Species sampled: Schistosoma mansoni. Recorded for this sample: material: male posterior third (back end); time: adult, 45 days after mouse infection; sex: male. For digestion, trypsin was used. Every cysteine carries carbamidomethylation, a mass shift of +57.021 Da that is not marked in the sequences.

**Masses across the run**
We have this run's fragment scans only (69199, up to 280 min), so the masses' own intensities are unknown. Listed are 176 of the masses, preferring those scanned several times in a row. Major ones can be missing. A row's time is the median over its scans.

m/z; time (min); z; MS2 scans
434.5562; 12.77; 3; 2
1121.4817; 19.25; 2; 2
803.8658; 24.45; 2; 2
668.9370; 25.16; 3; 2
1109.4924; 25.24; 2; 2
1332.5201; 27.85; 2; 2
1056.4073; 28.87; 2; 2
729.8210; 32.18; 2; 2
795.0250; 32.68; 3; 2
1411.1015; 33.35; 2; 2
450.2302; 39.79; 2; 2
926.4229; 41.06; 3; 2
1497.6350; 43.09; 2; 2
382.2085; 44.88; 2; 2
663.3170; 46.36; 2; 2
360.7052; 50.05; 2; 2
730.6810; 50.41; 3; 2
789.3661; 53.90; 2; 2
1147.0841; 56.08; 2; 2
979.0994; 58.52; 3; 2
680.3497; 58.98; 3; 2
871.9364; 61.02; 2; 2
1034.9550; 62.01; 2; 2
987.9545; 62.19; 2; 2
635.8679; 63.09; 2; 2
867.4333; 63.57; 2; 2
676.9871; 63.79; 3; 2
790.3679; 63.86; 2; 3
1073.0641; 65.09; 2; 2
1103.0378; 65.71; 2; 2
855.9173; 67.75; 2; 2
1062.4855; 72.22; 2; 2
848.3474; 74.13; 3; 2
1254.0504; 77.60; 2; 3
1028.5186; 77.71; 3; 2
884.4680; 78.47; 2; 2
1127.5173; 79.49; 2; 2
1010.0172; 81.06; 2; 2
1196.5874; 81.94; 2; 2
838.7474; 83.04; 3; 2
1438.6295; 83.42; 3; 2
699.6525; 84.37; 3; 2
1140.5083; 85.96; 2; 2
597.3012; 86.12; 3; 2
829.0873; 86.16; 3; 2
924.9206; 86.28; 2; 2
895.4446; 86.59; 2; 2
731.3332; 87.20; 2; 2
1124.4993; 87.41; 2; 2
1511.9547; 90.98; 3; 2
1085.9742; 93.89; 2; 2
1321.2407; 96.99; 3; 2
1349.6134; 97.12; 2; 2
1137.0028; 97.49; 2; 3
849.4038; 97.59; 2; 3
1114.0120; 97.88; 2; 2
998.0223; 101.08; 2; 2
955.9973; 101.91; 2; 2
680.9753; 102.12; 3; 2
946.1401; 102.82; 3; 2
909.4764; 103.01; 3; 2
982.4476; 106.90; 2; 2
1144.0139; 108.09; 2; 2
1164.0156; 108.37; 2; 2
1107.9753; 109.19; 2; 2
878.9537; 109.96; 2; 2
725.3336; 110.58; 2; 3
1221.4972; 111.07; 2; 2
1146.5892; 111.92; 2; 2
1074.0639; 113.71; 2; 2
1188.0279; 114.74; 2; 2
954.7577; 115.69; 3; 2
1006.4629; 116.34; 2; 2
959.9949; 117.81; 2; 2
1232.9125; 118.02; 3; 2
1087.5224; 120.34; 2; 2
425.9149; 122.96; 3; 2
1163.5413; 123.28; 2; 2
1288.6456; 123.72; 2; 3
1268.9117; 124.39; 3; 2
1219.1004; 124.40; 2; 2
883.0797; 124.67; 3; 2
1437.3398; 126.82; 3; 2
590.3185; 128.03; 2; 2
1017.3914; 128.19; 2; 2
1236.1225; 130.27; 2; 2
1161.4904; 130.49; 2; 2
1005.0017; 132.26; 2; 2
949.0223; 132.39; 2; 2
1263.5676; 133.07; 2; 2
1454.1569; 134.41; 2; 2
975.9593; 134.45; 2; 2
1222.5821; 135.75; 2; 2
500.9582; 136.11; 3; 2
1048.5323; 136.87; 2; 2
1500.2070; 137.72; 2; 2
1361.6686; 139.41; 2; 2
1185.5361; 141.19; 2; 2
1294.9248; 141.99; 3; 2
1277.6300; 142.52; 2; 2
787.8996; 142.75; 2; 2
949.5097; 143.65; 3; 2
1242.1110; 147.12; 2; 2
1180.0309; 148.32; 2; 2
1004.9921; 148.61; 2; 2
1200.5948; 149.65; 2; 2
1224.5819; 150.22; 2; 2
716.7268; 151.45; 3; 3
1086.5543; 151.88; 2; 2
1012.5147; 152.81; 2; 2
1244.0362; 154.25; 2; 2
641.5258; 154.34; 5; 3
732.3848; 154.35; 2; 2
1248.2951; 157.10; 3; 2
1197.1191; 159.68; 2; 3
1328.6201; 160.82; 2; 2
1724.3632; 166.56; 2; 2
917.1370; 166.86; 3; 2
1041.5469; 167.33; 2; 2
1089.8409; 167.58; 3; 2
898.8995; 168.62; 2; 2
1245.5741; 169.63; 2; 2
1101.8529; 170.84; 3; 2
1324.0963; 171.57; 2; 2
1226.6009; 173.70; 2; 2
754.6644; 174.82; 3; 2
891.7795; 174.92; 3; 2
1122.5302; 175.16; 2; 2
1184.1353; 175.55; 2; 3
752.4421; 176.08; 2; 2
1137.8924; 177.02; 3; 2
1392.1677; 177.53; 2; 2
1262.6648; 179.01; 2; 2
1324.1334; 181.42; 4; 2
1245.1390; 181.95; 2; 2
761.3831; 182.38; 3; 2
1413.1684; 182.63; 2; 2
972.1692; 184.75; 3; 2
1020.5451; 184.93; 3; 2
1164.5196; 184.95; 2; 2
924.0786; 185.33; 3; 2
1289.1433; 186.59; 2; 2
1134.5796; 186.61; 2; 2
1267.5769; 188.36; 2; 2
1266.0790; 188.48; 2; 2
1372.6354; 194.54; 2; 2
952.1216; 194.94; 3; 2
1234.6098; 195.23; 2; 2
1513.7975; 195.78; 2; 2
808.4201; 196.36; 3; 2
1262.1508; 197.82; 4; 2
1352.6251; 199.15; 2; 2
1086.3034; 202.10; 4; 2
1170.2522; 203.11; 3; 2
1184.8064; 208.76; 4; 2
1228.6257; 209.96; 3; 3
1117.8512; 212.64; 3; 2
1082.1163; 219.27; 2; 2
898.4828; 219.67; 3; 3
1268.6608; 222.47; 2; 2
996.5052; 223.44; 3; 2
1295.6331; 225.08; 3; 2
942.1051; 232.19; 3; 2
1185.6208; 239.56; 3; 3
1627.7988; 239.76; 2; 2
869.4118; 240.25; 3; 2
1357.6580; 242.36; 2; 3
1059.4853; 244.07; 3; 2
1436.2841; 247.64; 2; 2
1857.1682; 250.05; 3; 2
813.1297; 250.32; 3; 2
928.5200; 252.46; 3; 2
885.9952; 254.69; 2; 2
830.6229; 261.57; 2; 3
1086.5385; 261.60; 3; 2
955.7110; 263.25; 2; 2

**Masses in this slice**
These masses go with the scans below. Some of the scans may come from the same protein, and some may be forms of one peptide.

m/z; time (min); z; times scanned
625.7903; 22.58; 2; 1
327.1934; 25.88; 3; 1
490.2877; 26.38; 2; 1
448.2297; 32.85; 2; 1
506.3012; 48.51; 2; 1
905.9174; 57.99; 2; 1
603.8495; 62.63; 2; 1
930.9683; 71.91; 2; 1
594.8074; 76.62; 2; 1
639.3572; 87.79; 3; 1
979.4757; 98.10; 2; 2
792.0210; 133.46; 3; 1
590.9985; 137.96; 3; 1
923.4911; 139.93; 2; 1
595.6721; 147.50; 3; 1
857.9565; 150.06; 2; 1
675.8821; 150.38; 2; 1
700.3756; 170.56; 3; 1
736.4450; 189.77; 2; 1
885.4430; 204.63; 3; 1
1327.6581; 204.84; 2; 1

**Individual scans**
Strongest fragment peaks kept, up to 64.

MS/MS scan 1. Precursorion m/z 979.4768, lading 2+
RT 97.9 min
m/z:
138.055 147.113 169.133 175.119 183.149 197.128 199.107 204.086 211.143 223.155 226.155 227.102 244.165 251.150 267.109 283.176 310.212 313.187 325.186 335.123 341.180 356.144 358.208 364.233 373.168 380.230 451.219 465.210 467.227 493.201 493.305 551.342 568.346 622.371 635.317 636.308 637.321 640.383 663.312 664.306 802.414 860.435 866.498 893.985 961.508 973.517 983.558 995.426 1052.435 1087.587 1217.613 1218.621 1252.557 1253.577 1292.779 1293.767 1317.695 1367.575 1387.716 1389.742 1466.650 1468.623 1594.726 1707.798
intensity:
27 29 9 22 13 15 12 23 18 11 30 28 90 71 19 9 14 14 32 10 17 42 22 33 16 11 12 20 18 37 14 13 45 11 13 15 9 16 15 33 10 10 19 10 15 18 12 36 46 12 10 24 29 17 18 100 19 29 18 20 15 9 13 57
Peaks accounted for: y1 (175.119), a2 (223.155), b2 (251.150), b3 (364.233), internal DSLG (373.168), y8 (995.426), y9 (1052.435), y11 (1252.557), y12 (1367.575), y13 (1466.650), y14 (1594.726), y15 (1707.798)
Assignment: LHLQVDSLGPPSESCYR
Match confidence: high, 99%
Next best: none close
Source protein: Gap associated protein-related (G4VQQ6)

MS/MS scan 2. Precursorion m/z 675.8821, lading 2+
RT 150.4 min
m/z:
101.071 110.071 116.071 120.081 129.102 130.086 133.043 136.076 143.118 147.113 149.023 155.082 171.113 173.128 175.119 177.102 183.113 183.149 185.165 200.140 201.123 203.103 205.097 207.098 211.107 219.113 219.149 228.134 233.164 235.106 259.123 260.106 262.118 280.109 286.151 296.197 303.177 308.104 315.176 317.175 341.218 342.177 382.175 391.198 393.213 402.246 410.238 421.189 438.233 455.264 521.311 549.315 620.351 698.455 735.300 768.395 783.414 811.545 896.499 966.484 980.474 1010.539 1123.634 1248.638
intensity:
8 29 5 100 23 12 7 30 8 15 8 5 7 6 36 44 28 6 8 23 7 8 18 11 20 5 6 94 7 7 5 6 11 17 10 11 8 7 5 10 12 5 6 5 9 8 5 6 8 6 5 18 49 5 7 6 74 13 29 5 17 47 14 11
Peaks accounted for: imm(Q) (101.071), imm(F) (120.081), imm(Y) (136.076), y1 (175.119), a2 (200.140), b2-NH3 (211.107), internal AF (219.113), b2 (228.134), internal YA (235.106), y2-NH3 (286.151), y2 (303.177), b3 (341.218), internal NLN (342.177), internal YAF (382.175), internal NLY (391.198), y3 (402.246), b4-NH3 (438.233), b4 (455.264), y4 (549.315), y5 (620.351), y6 (783.414), y7 (896.499), y8 (1010.539), y9 (1123.634)
Assignment: LNLNLYAFVQR
Match confidence: high, 99%
Next best: none close
Source protein: Isocitrate dehydrogenase [NAD] subunit, mitochondrial (G4V5Y0)

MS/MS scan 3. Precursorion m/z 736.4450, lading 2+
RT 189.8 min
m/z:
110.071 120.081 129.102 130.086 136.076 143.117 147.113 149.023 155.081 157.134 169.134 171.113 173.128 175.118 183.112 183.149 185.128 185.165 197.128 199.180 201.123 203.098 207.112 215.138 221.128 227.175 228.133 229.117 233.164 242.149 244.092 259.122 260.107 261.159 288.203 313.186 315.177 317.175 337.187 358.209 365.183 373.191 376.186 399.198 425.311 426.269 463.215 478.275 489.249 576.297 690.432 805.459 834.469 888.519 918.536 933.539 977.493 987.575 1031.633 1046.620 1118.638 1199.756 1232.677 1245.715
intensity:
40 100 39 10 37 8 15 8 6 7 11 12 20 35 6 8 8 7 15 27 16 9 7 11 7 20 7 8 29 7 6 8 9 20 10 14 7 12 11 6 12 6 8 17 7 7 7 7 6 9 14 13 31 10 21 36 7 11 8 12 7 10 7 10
Peaks accounted for: y1 (175.118), a2 (199.180), b2 (227.175), y2 (288.203), internal IAQ (313.186), y3-NH3 (358.209), b4 (426.269), y8 (834.469), y9 (933.539), y10 (1046.620), y12 (1245.715)
Assignment: LIAQIVSSITASLR
Match confidence: fairly high, 90%
Next best: none close
Source protein: Tubulin alpha chain (Q26444)

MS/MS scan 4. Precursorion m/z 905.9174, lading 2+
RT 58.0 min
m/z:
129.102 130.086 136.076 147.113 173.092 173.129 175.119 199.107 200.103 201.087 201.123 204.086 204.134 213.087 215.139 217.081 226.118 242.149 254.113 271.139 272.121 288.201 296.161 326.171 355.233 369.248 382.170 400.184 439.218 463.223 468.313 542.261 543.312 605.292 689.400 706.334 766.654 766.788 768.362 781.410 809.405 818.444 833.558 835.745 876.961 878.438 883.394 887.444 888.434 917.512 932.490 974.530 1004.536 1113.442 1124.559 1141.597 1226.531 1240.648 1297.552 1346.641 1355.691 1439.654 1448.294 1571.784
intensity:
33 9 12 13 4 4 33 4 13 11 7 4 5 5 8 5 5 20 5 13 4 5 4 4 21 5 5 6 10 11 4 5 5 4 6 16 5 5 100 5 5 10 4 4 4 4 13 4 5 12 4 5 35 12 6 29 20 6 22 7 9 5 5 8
Peaks accounted for: a2 (173.092), y1 (175.119), b2 (201.087), b3-H2O (254.113), internal AAQ (271.139), b3 (272.121), b4-H2O (382.170), b4 (400.184), y4 (542.261), y6 (768.362), y7 (883.394), y9 (1113.442), y10 (1226.531), y11 (1297.552)
Assignment: EAAQLALDDDPETHER as its M+1 isotope
Match confidence: high, 99%
Next best: none close
Source protein: Putative atp-dependent transporter (G4VB63)

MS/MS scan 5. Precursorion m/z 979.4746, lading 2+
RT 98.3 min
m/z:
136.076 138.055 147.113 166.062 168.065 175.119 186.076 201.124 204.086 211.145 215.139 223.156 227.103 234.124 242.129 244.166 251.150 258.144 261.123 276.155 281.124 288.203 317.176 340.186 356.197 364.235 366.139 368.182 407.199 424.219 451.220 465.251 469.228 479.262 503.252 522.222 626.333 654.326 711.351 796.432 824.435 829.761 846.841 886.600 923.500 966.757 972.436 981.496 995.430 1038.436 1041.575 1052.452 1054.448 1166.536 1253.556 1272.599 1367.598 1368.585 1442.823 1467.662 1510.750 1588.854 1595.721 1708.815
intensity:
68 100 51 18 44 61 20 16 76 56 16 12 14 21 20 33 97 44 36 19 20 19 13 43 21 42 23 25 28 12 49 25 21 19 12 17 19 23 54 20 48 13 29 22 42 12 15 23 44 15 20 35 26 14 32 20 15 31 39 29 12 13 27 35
The same precursor as scan 1 and at about the same time. Recurring here: that scan's b2, b3, y1, y8, y9 and y12.
Peaks accounted for: imm(Y) (136.076), y1 (175.119), a2 (223.156), b2 (251.150), b3 (364.235), y8 (995.430), y9 (1052.452), y12 (1367.598)
Assignment: LHLQVDSLGPPSESCYR
Match confidence: fairly high, 90%
Next best: none close
Source protein: Gap associated protein-related (G4VQQ6)

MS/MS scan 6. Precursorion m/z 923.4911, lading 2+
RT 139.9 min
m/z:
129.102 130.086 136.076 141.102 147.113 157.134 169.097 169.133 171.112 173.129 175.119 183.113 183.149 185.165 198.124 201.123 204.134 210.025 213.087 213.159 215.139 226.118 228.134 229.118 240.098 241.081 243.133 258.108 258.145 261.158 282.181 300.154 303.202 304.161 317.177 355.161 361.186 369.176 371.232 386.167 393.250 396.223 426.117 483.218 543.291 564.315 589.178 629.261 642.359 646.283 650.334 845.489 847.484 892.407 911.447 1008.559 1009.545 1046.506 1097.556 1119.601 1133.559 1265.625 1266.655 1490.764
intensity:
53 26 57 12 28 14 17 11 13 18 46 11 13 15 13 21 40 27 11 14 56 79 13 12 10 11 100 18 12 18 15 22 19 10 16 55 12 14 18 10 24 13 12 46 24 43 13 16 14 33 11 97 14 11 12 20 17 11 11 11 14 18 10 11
Peaks accounted for: y1-H2O (129.102), y1-NH3 (130.086), imm(Y) (136.076), y1 (147.113), y2 (204.134), a2 (215.139), b2 (243.133), internal PAI (282.181), y3 (303.202), internal PQE (355.161), internal NFV (361.186), internal QEQ (386.167), internal PAIN (396.223), internal PQEQ (483.218), internal PAINF (543.291), y5 (564.315), internal PAINFV (642.359), internal PQEQY (646.283), y8 (845.489), y9 (1008.559), y13 (1490.764)
Assignment: IEIPQEQYPAINFVGK
Match confidence: high, 99%
Next best: none close
Source protein: Gap associated protein-related (G4VQQ6)

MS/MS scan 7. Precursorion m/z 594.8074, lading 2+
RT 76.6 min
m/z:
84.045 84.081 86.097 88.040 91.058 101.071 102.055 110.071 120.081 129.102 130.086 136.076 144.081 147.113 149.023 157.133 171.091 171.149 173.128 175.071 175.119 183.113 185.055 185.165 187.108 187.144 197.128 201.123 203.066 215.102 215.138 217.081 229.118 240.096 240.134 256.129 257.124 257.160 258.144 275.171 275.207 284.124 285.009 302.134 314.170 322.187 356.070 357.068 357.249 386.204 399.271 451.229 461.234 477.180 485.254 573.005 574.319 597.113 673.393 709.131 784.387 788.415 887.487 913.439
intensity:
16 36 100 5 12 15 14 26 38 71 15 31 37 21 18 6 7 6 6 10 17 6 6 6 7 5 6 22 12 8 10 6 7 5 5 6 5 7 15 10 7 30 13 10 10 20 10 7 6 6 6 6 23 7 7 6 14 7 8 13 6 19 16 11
Peaks accounted for: imm(E-H2O) (84.045), imm(K-NH3) (84.081), imm(L/I) (86.097), a1 (88.040), imm(Q) (101.071), imm(E) (102.055), y1-H2O (129.102), y1-NH3 (130.086), y1 (147.113), a2 (175.071), b2-H2O (185.055), b2 (203.066), y2-H2O (257.160), y2-NH3 (258.144), y2 (275.171), b3-H2O (284.124), b3 (302.134), internal VVD (314.170), y3-H2O (386.204), y4 (461.234), y5 (574.319), y6 (673.393), y7 (788.415), y8 (887.487)
Assignment: DSVVDVIGEQK
Match confidence: high, 99%
Next best: none close
Source protein: Isocitrate dehydrogenase [NAD] subunit, mitochondrial (G4V5Y0)

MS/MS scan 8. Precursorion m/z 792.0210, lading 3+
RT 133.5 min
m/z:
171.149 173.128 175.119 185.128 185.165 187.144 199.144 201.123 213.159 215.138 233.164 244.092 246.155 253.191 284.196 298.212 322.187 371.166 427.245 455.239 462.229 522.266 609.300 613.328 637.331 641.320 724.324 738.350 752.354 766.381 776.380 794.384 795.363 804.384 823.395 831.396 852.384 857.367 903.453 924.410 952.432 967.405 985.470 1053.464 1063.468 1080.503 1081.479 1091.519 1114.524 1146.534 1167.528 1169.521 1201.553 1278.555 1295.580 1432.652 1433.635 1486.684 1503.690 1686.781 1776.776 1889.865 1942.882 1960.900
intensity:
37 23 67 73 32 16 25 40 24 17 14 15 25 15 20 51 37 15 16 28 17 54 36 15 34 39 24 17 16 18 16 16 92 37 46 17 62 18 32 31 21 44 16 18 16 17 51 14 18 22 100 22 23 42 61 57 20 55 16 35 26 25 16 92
Peaks accounted for: y1 (175.119), internal GEG (244.092), y2 (246.155), a4 (427.245), b4 (455.239), a5 (613.328), y5 (637.331), b5 (641.320), y6 (766.381), b6 (804.384), y7 (823.395), b7 (903.453), y8 (952.432), y9-H2O (1063.468), y9 (1081.479), b10 (1146.534)
Assignment: AFVHWYVGEGM[Oxidation]EEGEFTE[Methyl]AR
Match confidence: fairly high, 85%
Next best: anything else [very low, 15%]
Source protein: Tubulin alpha chain (Q26444)

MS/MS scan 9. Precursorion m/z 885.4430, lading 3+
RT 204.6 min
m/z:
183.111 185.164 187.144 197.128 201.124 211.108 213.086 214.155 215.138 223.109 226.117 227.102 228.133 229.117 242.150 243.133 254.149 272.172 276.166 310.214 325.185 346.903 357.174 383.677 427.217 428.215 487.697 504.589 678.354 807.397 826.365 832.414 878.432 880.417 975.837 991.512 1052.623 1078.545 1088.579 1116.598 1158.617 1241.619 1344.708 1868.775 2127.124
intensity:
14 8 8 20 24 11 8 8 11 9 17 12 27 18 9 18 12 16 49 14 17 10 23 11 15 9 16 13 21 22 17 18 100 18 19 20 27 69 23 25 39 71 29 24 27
Peaks accounted for: a2 (215.138), b2 (243.133), internal NEL (357.174), internal LAEN (428.215), y5 (678.354), y6 (807.397), y7 (878.432), y8 (991.512), y9 (1078.545), y10 (1241.619)
Assignment: ELQNLDSNAFPALYSLAENELFR
Match confidence: fairly high, 90%
Next best: none close
Source protein: Gap associated protein-related (G4VQQ6)

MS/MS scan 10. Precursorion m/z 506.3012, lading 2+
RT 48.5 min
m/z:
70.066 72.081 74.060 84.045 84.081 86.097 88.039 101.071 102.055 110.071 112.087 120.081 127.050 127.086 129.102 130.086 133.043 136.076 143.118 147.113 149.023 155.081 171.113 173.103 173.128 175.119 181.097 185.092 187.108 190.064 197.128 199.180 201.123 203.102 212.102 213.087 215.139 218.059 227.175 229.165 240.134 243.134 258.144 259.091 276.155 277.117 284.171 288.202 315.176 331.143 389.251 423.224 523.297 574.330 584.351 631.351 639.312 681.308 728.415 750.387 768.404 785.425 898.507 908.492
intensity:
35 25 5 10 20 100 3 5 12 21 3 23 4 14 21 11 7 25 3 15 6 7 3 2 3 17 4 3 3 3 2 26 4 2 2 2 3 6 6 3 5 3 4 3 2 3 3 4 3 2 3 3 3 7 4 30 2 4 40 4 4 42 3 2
Peaks accounted for: imm(P) (70.066), imm(T) (74.060), imm(Q-NH3) (84.045), imm(L/I) (86.097), imm(Q) (101.071), imm(R-NH3) (112.087), internal GP-CO (127.086), internal LG-CO (143.118), internal GP (155.081), internal LG (171.113), y1 (175.119), internal TL-H2O (197.128), a2 (199.180), internal GPG (212.102), internal TL (215.139), b2 (227.175), y2 (288.202), y3 (389.251), y5 (574.330), y6 (631.351), y8-NH3 (768.404), y8 (785.425), y9 (898.507)
Assignment: LLGPGGQTLR
Match confidence: high, 99%
Next best: none close
Source protein: Gap associated protein-related (G4VQQ6)

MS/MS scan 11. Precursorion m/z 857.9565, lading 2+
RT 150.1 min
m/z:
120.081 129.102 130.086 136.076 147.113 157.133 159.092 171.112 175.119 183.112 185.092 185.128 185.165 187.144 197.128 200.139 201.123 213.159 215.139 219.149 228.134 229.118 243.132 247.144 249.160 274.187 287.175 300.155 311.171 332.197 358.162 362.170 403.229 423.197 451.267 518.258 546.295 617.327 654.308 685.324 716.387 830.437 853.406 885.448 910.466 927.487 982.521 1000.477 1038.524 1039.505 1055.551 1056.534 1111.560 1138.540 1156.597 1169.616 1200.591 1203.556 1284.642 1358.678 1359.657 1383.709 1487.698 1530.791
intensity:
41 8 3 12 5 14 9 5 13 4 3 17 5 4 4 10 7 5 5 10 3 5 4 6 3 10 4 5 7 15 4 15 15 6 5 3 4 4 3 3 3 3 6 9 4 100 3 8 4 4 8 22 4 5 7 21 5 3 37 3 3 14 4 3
Peaks accounted for: imm(F) (120.081), a2 (157.133), y1 (175.119), b2 (185.128), internal DL-CO (201.123), internal LE-CO (215.139), internal FV-CO (219.149), internal DL (229.118), internal LE (243.132), internal FV (247.144), y2 (274.187), internal PNV (311.171), b3 (332.197), internal DLE (358.162), internal FVD (362.170), y3 (403.229), y4 (518.258), b5 (546.295), y5 (617.327), internal PNVVDE (654.308), y6 (716.387), y7 (830.437), y8-NH3 (910.466), y8 (927.487), y9-H2O (1038.524), y9-NH3 (1039.505), y9 (1056.534), y10 (1169.616), y11 (1284.642), y12 (1383.709), y13 (1530.791)
Assignment: AIFVDLEPNVVDEVR
Match confidence: high, 99%
Next best: none close
Source protein: Tubulin alpha chain (Q26444)

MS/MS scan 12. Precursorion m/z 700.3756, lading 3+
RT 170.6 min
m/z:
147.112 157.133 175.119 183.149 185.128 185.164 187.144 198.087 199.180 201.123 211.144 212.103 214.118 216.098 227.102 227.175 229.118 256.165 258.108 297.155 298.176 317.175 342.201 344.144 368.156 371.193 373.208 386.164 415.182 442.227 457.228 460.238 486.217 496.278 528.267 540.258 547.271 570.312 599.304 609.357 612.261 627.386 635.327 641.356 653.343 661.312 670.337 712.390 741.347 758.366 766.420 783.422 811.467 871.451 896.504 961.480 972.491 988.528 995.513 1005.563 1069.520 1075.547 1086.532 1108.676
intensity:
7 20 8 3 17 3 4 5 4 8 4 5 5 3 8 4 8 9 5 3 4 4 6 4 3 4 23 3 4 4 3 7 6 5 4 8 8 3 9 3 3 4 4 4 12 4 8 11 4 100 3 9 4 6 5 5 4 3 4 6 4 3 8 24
Peaks accounted for: y1 (147.112), y4 (496.278), b5 (540.258), y5 (609.357), b6-H2O (635.327), b6 (653.343), b7 (766.420), y9-NH3 (988.528), b10 (995.513), y9 (1005.563)
Assignment: HTVAMLLGDGVGPELLSYVK
Match confidence: fairly high, 90%
Next best: none close
Source protein: Isocitrate dehydrogenase [NAD] subunit, mitochondrial (G4V5Y0)

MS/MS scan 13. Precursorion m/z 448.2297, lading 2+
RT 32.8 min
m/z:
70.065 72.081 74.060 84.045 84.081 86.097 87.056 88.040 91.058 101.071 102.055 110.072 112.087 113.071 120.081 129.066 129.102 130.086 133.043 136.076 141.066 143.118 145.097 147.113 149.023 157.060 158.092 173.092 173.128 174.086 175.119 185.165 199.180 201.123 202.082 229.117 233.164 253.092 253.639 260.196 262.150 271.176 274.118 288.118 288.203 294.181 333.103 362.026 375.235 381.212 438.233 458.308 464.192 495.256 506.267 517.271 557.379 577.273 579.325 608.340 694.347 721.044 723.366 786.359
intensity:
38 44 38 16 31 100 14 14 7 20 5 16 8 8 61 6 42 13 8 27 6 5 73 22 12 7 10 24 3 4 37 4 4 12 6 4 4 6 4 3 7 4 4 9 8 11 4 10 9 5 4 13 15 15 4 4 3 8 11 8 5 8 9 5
Peaks accounted for: a1 (74.060), imm(K-NH3) (84.081), imm(L/I) (86.097), imm(D) (88.040), imm(F) (120.081), y1-H2O (129.102), y1-NH3 (130.086), a2 (145.097), y1 (147.113), b2 (173.092), internal DL-CO (201.123), internal GGS (202.082), internal DL (229.117), b3 (288.118), y2 (294.181), y3 (381.212), y4 (438.233), y5 (495.256), y6 (608.340), y7 (723.366)
Assignment: TADLGGSFK
Match confidence: high, 99%
Next best: none close
Source protein: Isocitrate dehydrogenase [NAD] subunit, mitochondrial (G4V5Y0)

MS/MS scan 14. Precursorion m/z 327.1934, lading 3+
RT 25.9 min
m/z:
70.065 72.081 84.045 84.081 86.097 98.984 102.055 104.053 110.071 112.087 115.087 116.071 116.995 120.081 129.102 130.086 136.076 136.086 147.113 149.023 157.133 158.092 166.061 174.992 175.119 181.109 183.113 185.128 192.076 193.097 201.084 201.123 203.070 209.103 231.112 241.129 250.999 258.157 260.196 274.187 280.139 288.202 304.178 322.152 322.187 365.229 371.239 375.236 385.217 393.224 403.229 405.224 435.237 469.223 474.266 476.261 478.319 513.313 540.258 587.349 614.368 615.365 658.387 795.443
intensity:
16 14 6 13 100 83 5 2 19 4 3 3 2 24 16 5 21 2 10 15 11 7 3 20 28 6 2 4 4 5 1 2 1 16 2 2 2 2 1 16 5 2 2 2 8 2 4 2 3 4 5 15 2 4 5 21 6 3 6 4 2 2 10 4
Peaks accounted for: imm(V) (72.081), imm(E-H2O) (84.045), imm(L/I) (86.097), imm(E) (102.055), imm(H) (110.071), imm(R-NH3) (112.087), a2 (157.133), y1-NH3 (158.092), y1 (175.119), b2 (185.128), y2 (274.187), internal AHA (280.139), b3-H2O (304.178), b3 (322.187), a4 (365.229), y3-H2O (385.217), b4 (393.224), y3 (403.229), y4 (474.266), y5 (587.349), y6 (658.387), y7 (795.443)
Assignment: LAHALAEVR
Match confidence: high, 99%
Next best: none close
Source protein: Gap associated protein-related (G4VQQ6)

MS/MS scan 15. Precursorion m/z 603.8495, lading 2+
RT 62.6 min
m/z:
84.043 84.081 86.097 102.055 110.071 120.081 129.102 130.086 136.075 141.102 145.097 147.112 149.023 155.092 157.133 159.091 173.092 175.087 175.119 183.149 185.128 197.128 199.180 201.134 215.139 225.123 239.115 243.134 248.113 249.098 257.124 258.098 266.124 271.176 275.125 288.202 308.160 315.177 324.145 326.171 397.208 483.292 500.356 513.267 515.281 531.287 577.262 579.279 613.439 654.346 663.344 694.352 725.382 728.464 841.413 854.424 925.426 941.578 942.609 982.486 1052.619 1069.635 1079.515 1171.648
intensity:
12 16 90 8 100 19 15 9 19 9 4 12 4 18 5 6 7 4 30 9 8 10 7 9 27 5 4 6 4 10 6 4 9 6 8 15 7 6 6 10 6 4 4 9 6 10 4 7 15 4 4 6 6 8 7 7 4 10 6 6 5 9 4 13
Peaks accounted for: imm(Q-NH3) (84.043), imm(L/I) (86.097), imm(H) (110.071), y1 (175.119), b2-H2O (248.113), b2-NH3 (249.098), b2 (266.124), y2-NH3 (271.176), y2 (288.202), y4 (500.356), y5 (613.439), y6 (728.464), y8 (941.578), y9 (1069.635)
Assignment: HQNVDIVIIR
Match confidence: high, 99%
Next best: none close
Source protein: Isocitrate dehydrogenase [NAD] subunit, mitochondrial (G4V5Y0)
Another precursor seems to contribute: ILQEAWHVGR (2+), giving y5 (654.346), y6 (725.382), y7 (854.424), y8 (982.486)

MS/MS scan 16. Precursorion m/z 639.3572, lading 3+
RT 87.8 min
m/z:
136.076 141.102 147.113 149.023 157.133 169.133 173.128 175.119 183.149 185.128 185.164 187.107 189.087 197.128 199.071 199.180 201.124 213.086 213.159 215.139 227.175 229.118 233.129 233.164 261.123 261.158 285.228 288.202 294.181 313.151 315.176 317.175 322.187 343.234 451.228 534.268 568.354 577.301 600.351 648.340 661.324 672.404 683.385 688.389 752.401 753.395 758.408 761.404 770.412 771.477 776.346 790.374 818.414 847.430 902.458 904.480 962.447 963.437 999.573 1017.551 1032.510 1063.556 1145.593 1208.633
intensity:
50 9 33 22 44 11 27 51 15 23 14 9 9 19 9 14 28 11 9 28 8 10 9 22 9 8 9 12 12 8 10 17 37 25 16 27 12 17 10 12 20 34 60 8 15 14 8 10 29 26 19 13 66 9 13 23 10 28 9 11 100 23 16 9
Peaks accounted for: y1 (147.113), y3 (343.234), b6 (568.354), y6 (672.404), b7 (683.385), b8-H2O (752.401), b8-NH3 (753.395), y14-NH3 2+ (758.408), b8 (770.412), y7 (771.477), y9 (999.573), b10 (1032.510), b11 (1145.593)
Assignment: LRGGIADSFDLVSNKPVK
Match confidence: high, 99%
Next best: none close
Source protein: Gap associated protein-related (G4VQQ6)

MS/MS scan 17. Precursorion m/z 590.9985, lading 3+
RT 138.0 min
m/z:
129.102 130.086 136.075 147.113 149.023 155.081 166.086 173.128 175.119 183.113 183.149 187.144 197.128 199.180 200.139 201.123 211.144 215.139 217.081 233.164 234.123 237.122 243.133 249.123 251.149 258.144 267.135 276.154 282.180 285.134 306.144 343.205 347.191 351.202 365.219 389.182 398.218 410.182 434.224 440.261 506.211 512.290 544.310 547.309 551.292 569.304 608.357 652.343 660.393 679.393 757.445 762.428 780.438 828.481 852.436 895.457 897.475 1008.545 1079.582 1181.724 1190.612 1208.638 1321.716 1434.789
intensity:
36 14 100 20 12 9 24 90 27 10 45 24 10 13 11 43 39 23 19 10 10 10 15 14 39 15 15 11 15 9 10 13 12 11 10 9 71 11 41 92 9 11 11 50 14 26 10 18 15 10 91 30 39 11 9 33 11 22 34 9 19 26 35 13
Peaks accounted for: y1-H2O (129.102), y1-NH3 (130.086), imm(Y) (136.075), y1 (147.113), b2 (251.149), y2-H2O (258.144), y2 (276.154), internal PLA (282.180), y3 (347.191), b3 (398.218), y4 (434.224), y5 (547.309), b5 (608.357), y6 (660.393), b6 (679.393), y7 (757.445), b7-H2O (762.428), b7 (780.438), y8 (828.481)
Assignment: IHFPLATYAPIISAEK
Match confidence: high, 99%
Next best: none close
Source protein: Tubulin alpha chain (Q26444)

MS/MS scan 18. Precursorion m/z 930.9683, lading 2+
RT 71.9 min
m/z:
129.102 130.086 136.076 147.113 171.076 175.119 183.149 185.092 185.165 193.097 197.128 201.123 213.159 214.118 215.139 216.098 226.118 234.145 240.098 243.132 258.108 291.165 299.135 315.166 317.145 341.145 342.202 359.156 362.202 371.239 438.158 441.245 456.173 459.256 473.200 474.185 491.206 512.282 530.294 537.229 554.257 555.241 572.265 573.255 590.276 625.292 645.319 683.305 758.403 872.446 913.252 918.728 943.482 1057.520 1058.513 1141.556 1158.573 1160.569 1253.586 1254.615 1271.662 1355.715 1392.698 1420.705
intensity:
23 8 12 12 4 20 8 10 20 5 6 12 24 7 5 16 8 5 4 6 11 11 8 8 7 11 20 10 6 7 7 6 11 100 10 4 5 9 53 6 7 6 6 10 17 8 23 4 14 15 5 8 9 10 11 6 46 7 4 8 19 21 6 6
Peaks accounted for: y1-H2O (129.102), y1-NH3 (130.086), y1 (147.113), internal VI-CO (185.165), internal IT-H2O (197.128), internal VI (213.159), internal NV (214.118), internal IT (215.139), internal TN (216.098), internal PAG (226.118), y2 (234.145), b3-H2O (258.108), y3 (291.165), internal TTN-H2O (299.135), internal TNV (315.166), internal TTN (317.145), b4-H2O (359.156), y4 (362.202), y5-H2O (441.245), y5 (459.256), b5-H2O (473.200), b5-NH3 (474.185), b5 (491.206), y6-H2O (512.282), y6 (530.294), b6-H2O (572.265), b6-NH3 (573.255), b6 (590.276), y7 (645.319), y8 (758.403), y9 (872.446), y10 (943.482), y11 (1057.520), y12-NH3 (1141.556), y12 (1158.573), y13 (1271.662)
Assignment: SSTTNVITNANLDAPAGSK
Match confidence: high, 99%
Next best: none close
Source protein: Isocitrate dehydrogenase [NAD] subunit, mitochondrial (G4V5Y0)

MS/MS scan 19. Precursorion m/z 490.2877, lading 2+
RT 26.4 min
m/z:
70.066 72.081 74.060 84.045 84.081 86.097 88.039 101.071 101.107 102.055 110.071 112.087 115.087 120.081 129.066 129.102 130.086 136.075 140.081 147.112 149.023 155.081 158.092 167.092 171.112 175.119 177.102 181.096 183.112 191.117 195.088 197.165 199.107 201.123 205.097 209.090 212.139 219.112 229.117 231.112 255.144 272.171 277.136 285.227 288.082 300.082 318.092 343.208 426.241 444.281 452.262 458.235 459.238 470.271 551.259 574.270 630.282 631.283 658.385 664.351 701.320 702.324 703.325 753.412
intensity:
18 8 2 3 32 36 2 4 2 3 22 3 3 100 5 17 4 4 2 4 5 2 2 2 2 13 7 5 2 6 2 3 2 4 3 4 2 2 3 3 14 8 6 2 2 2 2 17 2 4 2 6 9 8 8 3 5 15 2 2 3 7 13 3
Peaks accounted for: imm(V) (72.081), imm(E-H2O) (84.045), imm(L/I) (86.097), imm(E) (102.055), imm(H) (110.071), imm(R-NH3) (112.087), y1-NH3 (158.092), y1 (175.119), y6 (658.385)
Assignment: LAHALAEVR
Match confidence: fairly high, 90%
Next best: none close
Source protein: Gap associated protein-related (G4VQQ6)

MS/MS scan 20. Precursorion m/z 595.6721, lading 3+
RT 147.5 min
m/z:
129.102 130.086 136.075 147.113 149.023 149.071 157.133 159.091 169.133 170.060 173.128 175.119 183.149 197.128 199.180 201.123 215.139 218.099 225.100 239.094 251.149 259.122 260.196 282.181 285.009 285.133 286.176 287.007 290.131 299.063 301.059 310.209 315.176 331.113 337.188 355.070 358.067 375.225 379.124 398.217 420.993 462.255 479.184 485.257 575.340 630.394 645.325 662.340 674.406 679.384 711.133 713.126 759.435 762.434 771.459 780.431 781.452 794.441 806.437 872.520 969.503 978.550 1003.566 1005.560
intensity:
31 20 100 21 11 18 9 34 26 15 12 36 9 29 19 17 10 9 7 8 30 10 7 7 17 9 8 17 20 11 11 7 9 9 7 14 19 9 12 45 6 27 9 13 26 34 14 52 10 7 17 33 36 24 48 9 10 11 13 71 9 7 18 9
Peaks accounted for: y1-H2O (129.102), y1-NH3 (130.086), imm(Y) (136.075), y1 (147.113), b2 (251.149), internal PLA (282.181), internal LAT (286.176), b3 (398.217), y6 (674.406), b6 (679.384), b7-H2O (762.434), y7 (771.459), b7 (780.431), y9 (1005.560)
Assignment: IHFPLATYAPIISAE[Methyl]K
Match confidence: very low, 35%
Next best: anything else [medium, 65%]
Source protein: Tubulin alpha chain (Q26444), if the peptide is right

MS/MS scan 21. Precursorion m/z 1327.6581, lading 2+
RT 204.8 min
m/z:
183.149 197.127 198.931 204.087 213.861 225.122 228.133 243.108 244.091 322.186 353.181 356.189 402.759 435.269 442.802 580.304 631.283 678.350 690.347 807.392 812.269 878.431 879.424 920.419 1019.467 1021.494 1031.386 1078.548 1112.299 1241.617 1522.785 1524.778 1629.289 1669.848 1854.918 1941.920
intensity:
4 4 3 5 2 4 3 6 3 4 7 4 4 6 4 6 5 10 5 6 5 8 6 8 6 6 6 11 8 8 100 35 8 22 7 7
Same neutral mass as scan 9, in a different charge state and at about the same time. Shared peaks include that scan's y5, y6, y7, y9 and y10.
Peaks accounted for: b2-H2O (225.122), internal NL (228.133), internal QN (243.108), internal EN (244.091), y2 (322.186), b3-H2O (353.181), internal LQN (356.189), y3 (435.269), b5-H2O (580.304), y5 (678.350), y6 (807.392), y7 (878.431), y9 (1078.548), y10 (1241.617), y13 (1522.785), y14 (1669.848), y16 (1854.918)
Assignment: ELQNLDSNAFPALYSLAENELFR
Match confidence: fairly high, 90%
Next best: none close
Source protein: Gap associated protein-related (G4VQQ6)

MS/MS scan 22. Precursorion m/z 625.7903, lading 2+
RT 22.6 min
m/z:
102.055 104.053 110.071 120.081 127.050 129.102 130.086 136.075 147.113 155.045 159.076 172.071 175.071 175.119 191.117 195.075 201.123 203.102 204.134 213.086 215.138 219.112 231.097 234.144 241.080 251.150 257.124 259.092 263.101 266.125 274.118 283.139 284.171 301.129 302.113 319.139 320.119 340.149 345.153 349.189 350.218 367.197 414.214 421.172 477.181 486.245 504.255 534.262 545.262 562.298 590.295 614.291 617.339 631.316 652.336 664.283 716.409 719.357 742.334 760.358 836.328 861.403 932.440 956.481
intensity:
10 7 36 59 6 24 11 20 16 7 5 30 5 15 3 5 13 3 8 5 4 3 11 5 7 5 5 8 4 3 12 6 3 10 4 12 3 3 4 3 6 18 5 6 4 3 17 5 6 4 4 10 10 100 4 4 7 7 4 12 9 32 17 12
Peaks accounted for: imm(E) (102.055), imm(F) (120.081), b2-NH3 (155.045), b2 (172.071), internal SS (175.071), y1 (175.119), internal FA-CO (191.117), internal TE-CO (203.102), internal TE-H2O (213.086), internal FA (219.112), internal TE (231.097), internal PGQ (283.139), b3-H2O (301.129), b3-NH3 (302.113), b3 (319.139), y5 (534.262), y6-NH3 (614.291), y6 (631.316), y7 (760.358), y8 (861.403), y9 (932.440)
Assignment: GNFATEPGQSSR
Match confidence: high, 99%
Next best: none close
Source protein: Isocitrate dehydrogenase [NAD] subunit, mitochondrial (G4V5Y0)

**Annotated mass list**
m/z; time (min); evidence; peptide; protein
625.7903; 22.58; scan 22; GNFATEPGQSSR; Isocitrate dehydrogenase [NAD] subunit, mitochondrial (G4V5Y0)
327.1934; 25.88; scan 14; LAHALAEVR; Gap associated protein-related (G4VQQ6)
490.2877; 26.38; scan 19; LAHALAEVR; Gap associated protein-related (G4VQQ6)
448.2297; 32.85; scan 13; TADLGGSFK; Isocitrate dehydrogenase [NAD] subunit, mitochondrial (G4V5Y0)
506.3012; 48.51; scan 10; LLGPGGQTLR; Gap associated protein-related (G4VQQ6)
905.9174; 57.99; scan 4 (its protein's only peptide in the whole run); EAAQLALDDDPETHER as its M+1 isotope; Putative atp-dependent transporter (G4VB63) (rests on one peptide)
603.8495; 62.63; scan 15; HQNVDIVIIR; Isocitrate dehydrogenase [NAD] subunit, mitochondrial (G4V5Y0)
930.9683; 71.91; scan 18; SSTTNVITNANLDAPAGSK; Isocitrate dehydrogenase [NAD] subunit, mitochondrial (G4V5Y0)
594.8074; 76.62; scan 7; DSVVDVIGEQK; Isocitrate dehydrogenase [NAD] subunit, mitochondrial (G4V5Y0)
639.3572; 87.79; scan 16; LRGGIADSFDLVSNKPVK; Gap associated protein-related (G4VQQ6)
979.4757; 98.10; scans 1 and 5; LHLQVDSLGPPSESCYR; Gap associated protein-related (G4VQQ6)
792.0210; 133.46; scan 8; AFVHWYVGEGM[Oxidation]EEGEFTE[Methyl]AR; Tubulin alpha chain (Q26444)
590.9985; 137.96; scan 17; IHFPLATYAPIISAEK; Tubulin alpha chain (Q26444)
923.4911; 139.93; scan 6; IEIPQEQYPAINFVGK; Gap associated protein-related (G4VQQ6)
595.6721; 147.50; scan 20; IHFPLATYAPIISAE[Methyl]K (only a guess); Tubulin alpha chain (Q26444), if the peptide is right
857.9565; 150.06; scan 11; AIFVDLEPNVVDEVR; Tubulin alpha chain (Q26444)
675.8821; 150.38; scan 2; LNLNLYAFVQR; Isocitrate dehydrogenase [NAD] subunit, mitochondrial (G4V5Y0)
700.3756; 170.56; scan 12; HTVAMLLGDGVGPELLSYVK; Isocitrate dehydrogenase [NAD] subunit, mitochondrial (G4V5Y0)
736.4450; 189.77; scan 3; LIAQIVSSITASLR; Tubulin alpha chain (Q26444)
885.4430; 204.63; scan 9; ELQNLDSNAFPALYSLAENELFR; Gap associated protein-related (G4VQQ6)
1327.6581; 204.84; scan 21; ELQNLDSNAFPALYSLAENELFR; Gap associated protein-related (G4VQQ6)

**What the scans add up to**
- Scans 1, 5, 6, 9, 10, 14, 16, 19 and 21: 6 peptides of Gap associated protein-related (G4VQQ6). These scans cover residues 20-60, 65-90 and 132-157 of its 313 residues.
- Scans 2, 7, 12, 13, 15, 18 and 22: 7 peptides of Isocitrate dehydrogenase [NAD] subunit, mitochondrial (G4V5Y0). These scans cover residues 31-49, 69-88, 130-141, 147-157, 168-177, 360-370 and 373-381 of its 399 residues.
- Scans 3, 8, 11 and 17: 4 peptides of Tubulin alpha chain (Q26444). These scans cover residues 65-79, 230-243, 265-280 and 403-422 of its 451 residues. Scan 20 may belong here too.